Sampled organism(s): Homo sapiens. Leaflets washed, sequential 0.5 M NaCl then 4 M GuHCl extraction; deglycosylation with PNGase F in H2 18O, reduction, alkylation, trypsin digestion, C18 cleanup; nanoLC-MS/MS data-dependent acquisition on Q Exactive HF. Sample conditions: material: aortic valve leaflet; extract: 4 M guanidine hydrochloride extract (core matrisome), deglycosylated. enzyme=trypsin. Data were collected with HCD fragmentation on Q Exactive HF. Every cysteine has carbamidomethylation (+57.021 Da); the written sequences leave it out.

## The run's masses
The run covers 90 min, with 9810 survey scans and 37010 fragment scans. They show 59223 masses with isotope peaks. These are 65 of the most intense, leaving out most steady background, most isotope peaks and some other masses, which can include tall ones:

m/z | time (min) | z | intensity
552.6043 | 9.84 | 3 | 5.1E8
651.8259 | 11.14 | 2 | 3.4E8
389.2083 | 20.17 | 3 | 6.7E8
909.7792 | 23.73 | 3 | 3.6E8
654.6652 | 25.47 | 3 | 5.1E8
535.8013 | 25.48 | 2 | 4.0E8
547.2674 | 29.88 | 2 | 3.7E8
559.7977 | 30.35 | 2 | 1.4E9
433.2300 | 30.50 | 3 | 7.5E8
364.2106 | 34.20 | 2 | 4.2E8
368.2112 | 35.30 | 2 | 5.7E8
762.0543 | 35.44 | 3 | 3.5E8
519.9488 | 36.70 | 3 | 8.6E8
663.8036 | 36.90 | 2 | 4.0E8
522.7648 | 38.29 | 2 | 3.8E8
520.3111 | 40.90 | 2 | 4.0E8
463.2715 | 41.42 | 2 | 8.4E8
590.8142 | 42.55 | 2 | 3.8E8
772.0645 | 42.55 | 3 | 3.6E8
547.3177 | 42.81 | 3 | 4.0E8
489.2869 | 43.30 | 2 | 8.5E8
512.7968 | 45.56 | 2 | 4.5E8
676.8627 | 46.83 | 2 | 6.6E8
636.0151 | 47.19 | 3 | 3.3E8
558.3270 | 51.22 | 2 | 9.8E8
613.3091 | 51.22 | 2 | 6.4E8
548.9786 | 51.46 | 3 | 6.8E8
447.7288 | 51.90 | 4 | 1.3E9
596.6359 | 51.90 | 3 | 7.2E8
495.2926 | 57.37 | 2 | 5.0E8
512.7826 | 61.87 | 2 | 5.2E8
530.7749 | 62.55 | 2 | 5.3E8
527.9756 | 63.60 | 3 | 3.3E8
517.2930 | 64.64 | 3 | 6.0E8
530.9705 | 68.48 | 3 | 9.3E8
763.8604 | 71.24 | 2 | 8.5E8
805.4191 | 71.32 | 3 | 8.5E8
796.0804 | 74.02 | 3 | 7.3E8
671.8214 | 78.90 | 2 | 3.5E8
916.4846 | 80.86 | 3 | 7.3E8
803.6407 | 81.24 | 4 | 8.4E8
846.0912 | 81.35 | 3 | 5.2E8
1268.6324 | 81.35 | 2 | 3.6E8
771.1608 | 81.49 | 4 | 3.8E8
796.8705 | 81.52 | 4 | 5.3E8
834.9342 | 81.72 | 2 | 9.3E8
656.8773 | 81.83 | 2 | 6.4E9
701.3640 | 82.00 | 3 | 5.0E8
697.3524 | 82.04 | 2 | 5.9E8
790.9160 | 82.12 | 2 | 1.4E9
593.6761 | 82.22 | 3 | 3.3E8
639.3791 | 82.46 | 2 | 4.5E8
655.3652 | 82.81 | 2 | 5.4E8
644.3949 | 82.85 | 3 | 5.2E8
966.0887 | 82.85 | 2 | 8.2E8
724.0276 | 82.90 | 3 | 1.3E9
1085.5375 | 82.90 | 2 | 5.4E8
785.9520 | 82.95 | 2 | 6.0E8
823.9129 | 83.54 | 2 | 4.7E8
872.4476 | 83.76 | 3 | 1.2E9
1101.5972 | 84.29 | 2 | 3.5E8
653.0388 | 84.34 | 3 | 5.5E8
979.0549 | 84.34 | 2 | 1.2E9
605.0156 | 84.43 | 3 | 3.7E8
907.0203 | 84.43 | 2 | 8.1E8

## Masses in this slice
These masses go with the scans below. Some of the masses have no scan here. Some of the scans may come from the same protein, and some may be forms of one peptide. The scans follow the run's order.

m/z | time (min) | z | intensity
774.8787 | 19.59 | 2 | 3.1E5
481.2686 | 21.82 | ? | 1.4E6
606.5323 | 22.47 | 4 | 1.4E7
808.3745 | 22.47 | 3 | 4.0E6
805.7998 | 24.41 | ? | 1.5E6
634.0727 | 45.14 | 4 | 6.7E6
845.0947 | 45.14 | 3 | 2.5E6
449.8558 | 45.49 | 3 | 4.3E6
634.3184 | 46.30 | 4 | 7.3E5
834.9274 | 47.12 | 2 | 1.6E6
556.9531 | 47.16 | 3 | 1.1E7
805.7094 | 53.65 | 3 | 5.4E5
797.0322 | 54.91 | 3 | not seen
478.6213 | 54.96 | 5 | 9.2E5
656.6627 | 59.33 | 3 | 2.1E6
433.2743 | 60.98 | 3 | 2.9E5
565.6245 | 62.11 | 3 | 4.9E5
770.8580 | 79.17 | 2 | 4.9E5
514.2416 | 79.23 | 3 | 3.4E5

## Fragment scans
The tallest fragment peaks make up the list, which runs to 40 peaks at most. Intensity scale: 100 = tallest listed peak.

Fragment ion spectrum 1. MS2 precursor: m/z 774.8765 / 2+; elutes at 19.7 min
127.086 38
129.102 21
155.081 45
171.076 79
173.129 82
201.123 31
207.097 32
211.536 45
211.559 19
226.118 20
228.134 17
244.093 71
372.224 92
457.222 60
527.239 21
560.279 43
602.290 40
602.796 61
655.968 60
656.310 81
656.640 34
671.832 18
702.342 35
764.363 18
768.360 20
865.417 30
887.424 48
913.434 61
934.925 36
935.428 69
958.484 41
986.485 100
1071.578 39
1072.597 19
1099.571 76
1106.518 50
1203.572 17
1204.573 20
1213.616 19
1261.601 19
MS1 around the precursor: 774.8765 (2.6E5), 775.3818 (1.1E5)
What each peak is:
| m/z | ion |
|---|---|
| 173.129 | a(2) |
| 201.123 | b(2) |
| 207.097 | y(2) |
| 671.832 | b(12)++ |
| 702.342 | b(6) |
| 887.424 | b(8) |
| 986.485 | b(9) |
| 1071.578 | a(10) |
| 1099.571 | b(10) |
| 1213.616 | b(11) |
Rank 1: TVETRDGQVINETS
P(correct): 0.99
Protein: Vimentin (VIM, P08670)

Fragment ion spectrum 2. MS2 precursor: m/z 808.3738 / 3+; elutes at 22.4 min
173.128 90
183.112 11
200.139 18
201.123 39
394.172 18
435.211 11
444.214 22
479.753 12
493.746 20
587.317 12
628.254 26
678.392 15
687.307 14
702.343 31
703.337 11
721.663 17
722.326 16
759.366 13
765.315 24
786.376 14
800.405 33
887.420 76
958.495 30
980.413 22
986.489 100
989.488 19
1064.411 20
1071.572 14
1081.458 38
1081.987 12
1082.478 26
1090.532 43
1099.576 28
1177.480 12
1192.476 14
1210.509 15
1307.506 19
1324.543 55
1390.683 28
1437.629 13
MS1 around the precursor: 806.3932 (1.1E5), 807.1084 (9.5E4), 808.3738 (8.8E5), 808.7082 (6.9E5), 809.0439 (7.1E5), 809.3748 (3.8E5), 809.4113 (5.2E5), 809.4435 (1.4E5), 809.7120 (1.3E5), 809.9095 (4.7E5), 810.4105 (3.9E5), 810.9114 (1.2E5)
Against scan 1, the neutral mass is about 874.36 Da heavier. Recurring here: scan 1's b(2), b(6), b(8), b(9) and b(10). Shifted by that mass: that scan's y(2) to 1081.458 (y(9) here).
What each peak is:
| m/z | ion |
|---|---|
| 173.128 | a(2) |
| 183.112 | b(2)-H2O |
| 201.123 | b(2) |
| 435.211 | b(8)-H2O++ |
| 444.214 | b(8)++ |
| 493.746 | b(9)++ |
| 587.317 | b(5) |
| 628.254 | y(5) |
| 702.343 | b(6) |
| 759.366 | b(7) |
| 765.315 | y(6) |
| 887.420 | b(8) |
| 958.495 | a(9) |
| 980.413 | y(8) |
| 986.489 | b(9) |
| 1064.411 | y(9)-NH3 |
| 1081.458 | y(9) |
| 1081.987 | b(19)++ |
| 1099.576 | b(10) |
| 1192.476 | y(10)-H2O |
| 1210.509 | y(10) |
| 1307.506 | y(11)-NH3 |
| 1324.543 | y(11) |
| 1437.629 | y(12) |
Rank 1: TVETRDGQVINETSQHHDDLE
P(correct): 0.99
Protein: Vimentin (VIM, P08670)

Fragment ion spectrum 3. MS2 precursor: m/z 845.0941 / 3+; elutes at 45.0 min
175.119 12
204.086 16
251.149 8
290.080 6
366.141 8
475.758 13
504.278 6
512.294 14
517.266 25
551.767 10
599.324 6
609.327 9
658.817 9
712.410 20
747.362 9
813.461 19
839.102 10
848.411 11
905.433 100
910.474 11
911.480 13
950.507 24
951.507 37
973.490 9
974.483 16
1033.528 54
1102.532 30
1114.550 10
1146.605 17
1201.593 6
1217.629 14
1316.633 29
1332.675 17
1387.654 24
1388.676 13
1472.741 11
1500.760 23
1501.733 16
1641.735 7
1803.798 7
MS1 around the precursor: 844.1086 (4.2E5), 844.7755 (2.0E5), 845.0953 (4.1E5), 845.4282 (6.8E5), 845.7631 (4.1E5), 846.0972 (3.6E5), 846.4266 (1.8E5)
What each peak is:
| m/z | ion |
|---|---|
| 175.119 | y(1) |
| 290.080 | int(CE) |
| 504.278 | y(4) |
| 512.294 | b(4) |
| 517.266 | y(9)++ |
| 551.767 | b(9)++ |
| 599.324 | b(5) |
| 609.327 | y(11)++ |
| 658.817 | b(11)++ |
| 712.410 | b(6) |
| 747.362 | y(6) |
| 813.461 | b(7) |
| 848.411 | y(7) |
| 905.433 | y(8) |
| 973.490 | b(8) |
| 1033.528 | y(9) |
| 1102.532 | b(9) |
| 1146.605 | y(10) |
| 1201.593 | b(10) |
| 1316.633 | b(11) |
| 1332.675 | y(12) |
| 1387.654 | b(12) |
| 1500.760 | b(13) |
Rank 1: RQVQSLTCEVDALKGTNESLER
P(correct): 0.99
Protein: Vimentin (VIM, P08670)

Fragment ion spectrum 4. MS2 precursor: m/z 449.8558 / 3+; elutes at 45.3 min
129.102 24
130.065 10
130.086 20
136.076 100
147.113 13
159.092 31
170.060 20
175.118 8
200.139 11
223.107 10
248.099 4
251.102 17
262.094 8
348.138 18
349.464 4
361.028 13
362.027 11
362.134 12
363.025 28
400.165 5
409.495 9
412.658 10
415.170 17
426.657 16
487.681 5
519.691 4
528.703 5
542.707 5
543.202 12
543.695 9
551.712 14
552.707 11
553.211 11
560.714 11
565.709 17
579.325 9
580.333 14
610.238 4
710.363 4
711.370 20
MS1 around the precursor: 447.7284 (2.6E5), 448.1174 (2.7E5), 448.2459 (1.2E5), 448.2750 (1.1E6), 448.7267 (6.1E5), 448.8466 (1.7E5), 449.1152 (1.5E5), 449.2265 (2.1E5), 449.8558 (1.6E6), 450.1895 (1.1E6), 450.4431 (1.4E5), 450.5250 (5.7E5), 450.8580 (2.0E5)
What each peak is:
| m/z | ion |
|---|---|
| 129.102 | y(1)-H2O |
| 130.086 | y(1)-NH3 |
| 136.076 | imm. Y |
| 147.113 | y(1) |
| 159.092 | imm. W |
| 200.139 | a(2) |
| 487.681 | y(7)-H2O++ |
| 551.712 | y(8)-H2O++ |
| 560.714 | y(8)++ |
Rank 1: NLQEAEEWYK with a calcium ion in place of two protons (+37.947 Da) (unlocalised)
P(correct): 0.35
Protein: Vimentin (VIM, P08670) (or a close relative), if the peptide is right

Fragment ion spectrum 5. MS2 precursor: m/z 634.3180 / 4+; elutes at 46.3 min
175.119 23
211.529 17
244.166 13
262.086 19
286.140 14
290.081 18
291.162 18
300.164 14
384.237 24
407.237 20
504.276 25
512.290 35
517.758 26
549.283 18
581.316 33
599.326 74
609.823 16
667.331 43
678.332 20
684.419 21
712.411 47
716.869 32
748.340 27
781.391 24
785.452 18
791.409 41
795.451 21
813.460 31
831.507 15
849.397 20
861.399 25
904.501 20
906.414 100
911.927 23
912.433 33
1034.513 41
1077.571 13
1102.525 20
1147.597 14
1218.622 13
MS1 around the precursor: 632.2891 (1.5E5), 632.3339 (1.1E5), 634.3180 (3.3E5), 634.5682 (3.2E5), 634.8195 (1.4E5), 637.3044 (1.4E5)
Relative to scan 3, the neutral mass is about 0.98 Da heavier. Shared peaks include that scan's b(4), b(5), b(6), b(7), b(9), y(1) and y(4). Moved by the same mass, divided by the ion's charge: scan 3's y(6) to 748.340, y(7) to 849.397, y(8) to 906.414, y(9) to 1034.513, y(9)++ to 517.758.
What each peak is:
| m/z | ion |
|---|---|
| 175.119 | y(1) |
| 262.086 | int(TC) |
| 286.140 | int(VDA) |
| 290.081 | int(CE) |
| 291.162 | b(5)-H2O++ |
| 300.164 | b(5)++ |
| 384.237 | b(3) |
| 407.237 | b(7)++ |
| 504.276 | y(4) |
| 512.290 | b(4) |
| 517.758 | y(9)++ |
| 581.316 | b(5)-H2O |
| 599.326 | b(5) |
| 609.823 | y(11)++ |
| 667.331 | y(12)++ |
| 684.419 | a(6) |
| 712.411 | b(6) |
| 716.869 | y(13)++ |
| 748.340 | y(6) |
| 781.391 | y(14)++ |
| 795.451 | b(7)-H2O |
| 813.460 | b(7) |
| 849.397 | y(7) |
| 861.399 | y(15)++ |
| 906.414 | y(8) |
| 911.927 | y(16)++ |
| 912.433 | y(16)++ 13C |
| 1034.513 | y(9) |
| 1102.525 | b(9) |
| 1147.597 | y(10) |
| 1218.622 | y(11) |
Rank 1: RQVQSLTCEVDALKGTN[+0.9840]ESLER
P(correct): 0.95
Protein: Vimentin (VIM, P08670)

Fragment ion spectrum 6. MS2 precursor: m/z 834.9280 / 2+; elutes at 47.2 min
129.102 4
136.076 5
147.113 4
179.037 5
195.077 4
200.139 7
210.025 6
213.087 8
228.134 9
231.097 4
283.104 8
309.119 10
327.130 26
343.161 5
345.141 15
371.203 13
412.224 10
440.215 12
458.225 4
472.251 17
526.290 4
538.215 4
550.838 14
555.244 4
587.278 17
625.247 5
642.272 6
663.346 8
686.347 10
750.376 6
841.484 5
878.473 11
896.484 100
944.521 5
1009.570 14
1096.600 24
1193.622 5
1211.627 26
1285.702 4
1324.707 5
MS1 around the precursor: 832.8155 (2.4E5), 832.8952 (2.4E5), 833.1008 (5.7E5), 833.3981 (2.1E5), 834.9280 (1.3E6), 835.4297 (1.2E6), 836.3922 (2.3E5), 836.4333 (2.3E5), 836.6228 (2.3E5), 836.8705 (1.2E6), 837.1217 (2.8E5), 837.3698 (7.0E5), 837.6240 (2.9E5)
What each peak is:
| m/z | ion |
|---|---|
| 129.102 | y(1)-H2O |
| 147.113 | y(1) |
| 200.139 | int(NL-CO) |
| 213.087 | b(2)-H2O |
| 228.134 | int(NL) |
| 231.097 | b(2) |
| 327.130 | b(3)-H2O |
| 343.161 | int(NLD) |
| 345.141 | b(3) |
| 371.203 | y(3) |
| 440.215 | b(4)-H2O |
| 458.225 | b(4) |
| 472.251 | y(4) |
| 526.290 | int(PLVDT) |
| 555.244 | b(5)-H2O |
| 587.278 | y(5) |
| 642.272 | b(6)-H2O |
| 663.346 | int(PLVDTH) |
| 686.347 | y(6) |
| 878.473 | y(8)-H2O |
| 896.484 | y(8) |
| 1009.570 | y(9) |
| 1096.600 | y(10) |
| 1193.622 | y(11)-H2O |
| 1211.627 | y(11) |
| 1324.707 | y(12) |
Rank 1: ETNLDSLPLVDTHSK
P(correct): 0.99
Protein: Vimentin (VIM, P08670)

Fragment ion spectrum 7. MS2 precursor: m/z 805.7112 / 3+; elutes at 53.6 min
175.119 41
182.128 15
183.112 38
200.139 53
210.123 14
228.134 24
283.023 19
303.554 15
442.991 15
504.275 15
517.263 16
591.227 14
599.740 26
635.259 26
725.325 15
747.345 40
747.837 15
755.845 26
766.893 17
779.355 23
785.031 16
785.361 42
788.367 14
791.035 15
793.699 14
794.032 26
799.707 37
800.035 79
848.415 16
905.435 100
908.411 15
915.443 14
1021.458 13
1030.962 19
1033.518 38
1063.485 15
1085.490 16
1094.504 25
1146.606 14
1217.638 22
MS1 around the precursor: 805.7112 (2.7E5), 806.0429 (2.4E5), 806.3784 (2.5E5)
What each peak is:
| m/z | ion |
|---|---|
| 175.119 | y(1) |
| 200.139 | a(2) |
| 210.123 | b(2)-H2O |
| 228.134 | b(2) |
| 504.275 | y(4) |
| 517.263 | y(9)++ |
| 747.345 | b(13)-NH3++ |
| 755.845 | b(13)++ |
| 799.707 | precursor-H2O+++ |
| 800.035 | precursor-NH3+++ |
| 848.415 | y(7) |
| 905.435 | y(8) |
| 1021.458 | y(18)-H2O++ |
| 1033.518 | y(9) |
| 1085.490 | y(19)-H2O++ |
| 1094.504 | y(19)++ |
| 1146.606 | y(10) |
| 1217.638 | y(11) |
Rank 1: QVQSLTCEVDALKGTNESLER, carrying a potassium ion in place of a proton (+37.956 Da) at an undetermined site
P(correct): 0.40
Protein: Vimentin (VIM, P08670), if the peptide is right

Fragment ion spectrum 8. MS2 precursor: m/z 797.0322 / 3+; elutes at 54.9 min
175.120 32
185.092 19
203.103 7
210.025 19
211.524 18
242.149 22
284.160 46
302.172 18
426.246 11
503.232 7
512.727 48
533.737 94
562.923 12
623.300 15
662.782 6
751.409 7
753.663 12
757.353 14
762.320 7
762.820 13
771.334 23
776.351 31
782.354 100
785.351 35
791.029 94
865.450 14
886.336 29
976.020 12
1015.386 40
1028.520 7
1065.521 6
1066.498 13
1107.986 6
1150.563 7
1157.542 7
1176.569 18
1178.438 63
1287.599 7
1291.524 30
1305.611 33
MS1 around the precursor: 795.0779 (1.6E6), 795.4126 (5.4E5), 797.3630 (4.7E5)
What each peak is:
| m/z | ion |
|---|---|
| 175.120 | y(1) |
| 242.149 | b(2) |
| 533.737 | b(8)++ |
| 662.782 | b(10)++ |
| 751.409 | y(6) |
| 762.820 | b(12)++ |
| 791.029 | precursor-H2O+++ |
| 865.450 | y(7) |
| 1065.521 | y(9) |
| 1107.986 | b(18)++ |
| 1176.569 | y(10)-H2O |
| 1305.611 | y(11)-H2O |
Rank 1: LQEEMLQREEAENTLQSFR with a potassium ion in place of a proton (+37.956 Da) (unlocalised)
P(correct): 0.40
Protein: Vimentin (VIM, P08670), if the peptide is right

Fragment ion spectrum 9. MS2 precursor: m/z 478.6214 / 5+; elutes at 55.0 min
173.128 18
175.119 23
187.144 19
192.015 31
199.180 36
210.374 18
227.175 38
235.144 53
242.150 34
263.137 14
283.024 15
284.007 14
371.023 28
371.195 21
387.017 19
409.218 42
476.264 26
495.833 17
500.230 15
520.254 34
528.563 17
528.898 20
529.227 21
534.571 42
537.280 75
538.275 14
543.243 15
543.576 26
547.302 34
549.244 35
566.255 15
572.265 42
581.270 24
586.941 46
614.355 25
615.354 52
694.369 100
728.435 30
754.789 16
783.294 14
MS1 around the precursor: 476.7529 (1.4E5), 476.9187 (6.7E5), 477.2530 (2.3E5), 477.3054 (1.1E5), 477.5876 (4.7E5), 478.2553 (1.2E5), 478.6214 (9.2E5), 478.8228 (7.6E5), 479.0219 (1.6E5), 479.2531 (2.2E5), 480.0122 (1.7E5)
What each peak is:
| m/z | ion |
|---|---|
| 175.119 | y(1) |
| 242.150 | b(2) |
| 371.195 | b(3) |
| 409.218 | y(3) |
| 500.230 | b(4) |
| 520.254 | y(4)-NH3 |
| 537.280 | y(4) |
| 543.243 | y(9)-H2O++ |
| 549.244 | y(13)+++ |
| 586.941 | y(14)+++ |
Rank 1: LQEEMLQREEAENTLQSFR with a calcium ion in place of two protons (+37.947 Da); the site is not settled
P(correct): 0.40
Protein: Vimentin (VIM, P08670), if the peptide is right

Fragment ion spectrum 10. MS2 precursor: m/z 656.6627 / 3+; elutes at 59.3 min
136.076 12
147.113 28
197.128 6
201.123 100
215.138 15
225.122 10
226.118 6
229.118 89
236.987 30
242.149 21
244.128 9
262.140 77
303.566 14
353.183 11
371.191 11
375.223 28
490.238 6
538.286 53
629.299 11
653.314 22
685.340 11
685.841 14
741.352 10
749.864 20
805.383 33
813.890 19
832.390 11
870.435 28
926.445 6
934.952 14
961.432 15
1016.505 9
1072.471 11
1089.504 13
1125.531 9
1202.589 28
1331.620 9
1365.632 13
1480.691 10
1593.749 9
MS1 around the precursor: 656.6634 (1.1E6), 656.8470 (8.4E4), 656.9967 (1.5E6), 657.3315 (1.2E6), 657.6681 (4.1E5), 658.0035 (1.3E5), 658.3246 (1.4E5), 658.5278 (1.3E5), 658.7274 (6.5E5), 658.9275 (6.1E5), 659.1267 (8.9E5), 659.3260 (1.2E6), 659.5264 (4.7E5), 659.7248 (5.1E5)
What each peak is:
| m/z | ion |
|---|---|
| 136.076 | imm. Y |
| 147.113 | y(1) |
| 201.123 | a(2) |
| 229.118 | b(2) |
| 242.149 | int(LQ) |
| 244.128 | y(2)-H2O |
| 262.140 | y(2) |
| 353.183 | int(ELQ-H2O) |
| 371.191 | int(ELQ) |
| 375.223 | y(3) |
| 490.238 | int(DRFA) |
| 538.286 | y(4) |
| 653.314 | y(5) |
| 685.340 | y(11)++ |
| 685.841 | y(11)++ 13C |
| 741.352 | y(12)-NH3++ |
| 749.864 | y(12)++ |
| 805.383 | y(13)-NH3++ |
| 813.890 | y(13)++ |
| 870.435 | y(14)++ |
| 926.445 | y(15)-NH3++ |
| 934.952 | y(15)++ |
| 1480.691 | y(12)-H2O |
| 1593.749 | b(13) |
Rank 1: VELQELNDRFAN[+0.9840]YIDK
P(correct): 0.90
Protein: Vimentin (VIM, P08670)

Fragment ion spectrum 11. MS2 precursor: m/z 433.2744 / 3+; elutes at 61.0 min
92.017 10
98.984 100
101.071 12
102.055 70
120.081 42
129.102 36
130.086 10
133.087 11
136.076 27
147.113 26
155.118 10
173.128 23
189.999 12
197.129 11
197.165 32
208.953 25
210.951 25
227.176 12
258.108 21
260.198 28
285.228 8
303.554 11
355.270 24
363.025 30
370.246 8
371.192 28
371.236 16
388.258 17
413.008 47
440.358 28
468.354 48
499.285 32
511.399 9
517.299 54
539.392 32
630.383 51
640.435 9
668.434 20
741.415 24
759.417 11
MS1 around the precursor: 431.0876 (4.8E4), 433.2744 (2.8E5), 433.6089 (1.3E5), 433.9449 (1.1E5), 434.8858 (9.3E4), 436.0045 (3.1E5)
What each peak is:
| m/z | ion |
|---|---|
| 101.071 | imm. Q |
| 102.055 | imm. E |
| 129.102 | y(1)-H2O |
| 130.086 | y(1)-NH3 |
| 147.113 | y(1) |
| 260.198 | y(2) |
| 355.270 | b(3) |
| 370.246 | y(3)-H2O |
| 371.192 | int(LEQ) |
| 388.258 | y(3) |
| 440.358 | a(4) |
| 468.354 | b(4) |
| 499.285 | y(4)-H2O |
| 511.399 | a(5) |
| 517.299 | y(4) |
| 539.392 | b(5) |
| 630.383 | y(5) |
| 640.435 | a(6) |
| 668.434 | b(6) |
| 741.415 | y(6)-H2O |
Rank 1: KILLAELEQLK
P(correct): 0.99
Protein: Vimentin (VIM, P08670)

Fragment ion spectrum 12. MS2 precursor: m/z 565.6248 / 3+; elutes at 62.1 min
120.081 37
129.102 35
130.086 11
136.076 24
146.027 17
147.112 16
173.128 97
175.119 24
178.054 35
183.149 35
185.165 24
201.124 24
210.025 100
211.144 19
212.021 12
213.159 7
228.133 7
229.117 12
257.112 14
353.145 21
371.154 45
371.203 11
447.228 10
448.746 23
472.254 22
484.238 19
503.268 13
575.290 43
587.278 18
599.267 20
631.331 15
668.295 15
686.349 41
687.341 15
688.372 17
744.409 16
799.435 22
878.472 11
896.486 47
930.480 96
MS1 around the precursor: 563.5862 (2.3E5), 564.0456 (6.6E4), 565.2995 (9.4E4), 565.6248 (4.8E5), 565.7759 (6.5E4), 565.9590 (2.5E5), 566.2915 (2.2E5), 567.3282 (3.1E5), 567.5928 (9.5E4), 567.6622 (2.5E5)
Against scan 6, this peptide measures about 26.01 Da heavier. Shared peaks include that scan's y(1), y(3), y(4), y(5), y(6) and y(8). Shifted by that mass: that scan's b(2) to 257.112, b(3) to 371.154, b(4) to 484.238.
What each peak is:
| m/z | ion |
|---|---|
| 129.102 | y(1)-H2O |
| 130.086 | y(1)-NH3 |
| 147.112 | y(1) |
| 229.117 | a(2) |
| 257.112 | b(2) |
| 353.145 | b(3)-H2O |
| 371.154 | b(3) |
| 371.203 | y(3) |
| 448.746 | y(8)++ |
| 472.254 | y(4) |
| 484.238 | b(4) |
| 587.278 | y(5) |
| 599.267 | b(5) |
| 668.295 | b(6)-H2O |
| 686.349 | y(6) |
| 799.435 | y(7) |
| 878.472 | y(8)-H2O |
| 896.486 | y(8) |
Rank 1: [+26.0157]-ETNLDSLPLVDTHSK
P(correct): 0.90
Protein: Vimentin (VIM, P08670)

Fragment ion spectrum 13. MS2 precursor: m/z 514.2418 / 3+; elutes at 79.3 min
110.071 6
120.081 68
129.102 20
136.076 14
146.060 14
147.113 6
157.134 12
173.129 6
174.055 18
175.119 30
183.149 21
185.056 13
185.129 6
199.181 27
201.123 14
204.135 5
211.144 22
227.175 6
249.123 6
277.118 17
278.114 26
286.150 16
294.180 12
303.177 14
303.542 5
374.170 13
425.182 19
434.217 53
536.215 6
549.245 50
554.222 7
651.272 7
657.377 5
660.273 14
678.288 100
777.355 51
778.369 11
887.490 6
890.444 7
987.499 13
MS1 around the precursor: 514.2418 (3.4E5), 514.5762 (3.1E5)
What each peak is:
| m/z | ion |
|---|---|
| 120.081 | imm. F |
| 175.119 | y(1) |
| 183.149 | int(PL-CO) |
| 211.144 | int(PL) |
| 249.123 | int(FE-CO) |
| 277.118 | int(FE) |
| 278.114 | b(2) |
| 286.150 | y(2)-NH3 |
| 303.177 | y(2) |
| 374.170 | int(FEP) |
| 425.182 | b(3) |
| 434.217 | y(3) |
| 536.215 | b(4)-H2O |
| 549.245 | y(4) |
| 554.222 | b(4) |
| 651.272 | b(5) |
| 660.273 | y(5)-H2O |
| 678.288 | y(5) |
| 777.355 | y(6) |
| 890.444 | y(7) |
| 987.499 | y(8) |
Rank 1: SW[+3.9949]FEPLVEDMQR
P(correct): 0.90
Protein: Apolipoprotein E (APOE, P02649)

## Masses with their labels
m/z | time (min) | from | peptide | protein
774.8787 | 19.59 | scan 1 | TVETRDGQVINETS | VIM
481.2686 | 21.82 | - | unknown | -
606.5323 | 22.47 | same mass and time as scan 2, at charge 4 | TVETRDGQVINETSQHHDDLE | VIM
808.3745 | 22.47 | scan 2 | TVETRDGQVINETSQHHDDLE | VIM
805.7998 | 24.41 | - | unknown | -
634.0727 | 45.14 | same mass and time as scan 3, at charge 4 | RQVQSLTCEVDALKGTNESLER | VIM
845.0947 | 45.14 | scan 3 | RQVQSLTCEVDALKGTNESLER | VIM
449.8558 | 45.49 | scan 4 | NLQEAEEWYK with a calcium ion in place of two protons (+37.947 Da) (unlocalised) (only a guess) | VIM (or a close relative), if the peptide is right
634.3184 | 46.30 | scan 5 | RQVQSLTCEVDALKGTN[+0.9840]ESLER | VIM
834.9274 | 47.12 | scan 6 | ETNLDSLPLVDTHSK | VIM
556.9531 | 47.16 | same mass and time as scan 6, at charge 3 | ETNLDSLPLVDTHSK | VIM
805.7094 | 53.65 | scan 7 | QVQSLTCEVDALKGTNESLER + a potassium ion in place of a proton (+37.956 Da) (site open) (only a guess) | VIM, if the peptide is right
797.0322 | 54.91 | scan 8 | LQEEMLQREEAENTLQSFR and a potassium ion in place of a proton (+37.956 Da), position not fixed by the fragments (only a guess) | VIM, if the peptide is right
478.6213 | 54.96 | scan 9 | LQEEMLQREEAENTLQSFR with a calcium ion in place of two protons (+37.947 Da); the site is not settled (only a guess) | VIM, if the peptide is right
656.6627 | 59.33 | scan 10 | VELQELNDRFAN[+0.9840]YIDK | VIM
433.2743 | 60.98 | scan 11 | KILLAELEQLK | VIM
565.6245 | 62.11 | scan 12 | [+26.0157]-ETNLDSLPLVDTHSK | VIM
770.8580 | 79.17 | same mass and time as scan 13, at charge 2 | SW[+3.9949]FEPLVEDMQR | APOE
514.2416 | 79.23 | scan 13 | SW[+3.9949]FEPLVEDMQR | APOE

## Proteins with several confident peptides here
- Scans 1, 2, 3, 5, 6, 10, 11 and 12: 6 peptides of Vimentin (VIM, P08670). These scans cover residues 105-120, 129-139, 321-342, 425-439 and 446-466 of its 466 residues. Scans 4, 7, 8 and 9 may belong here too.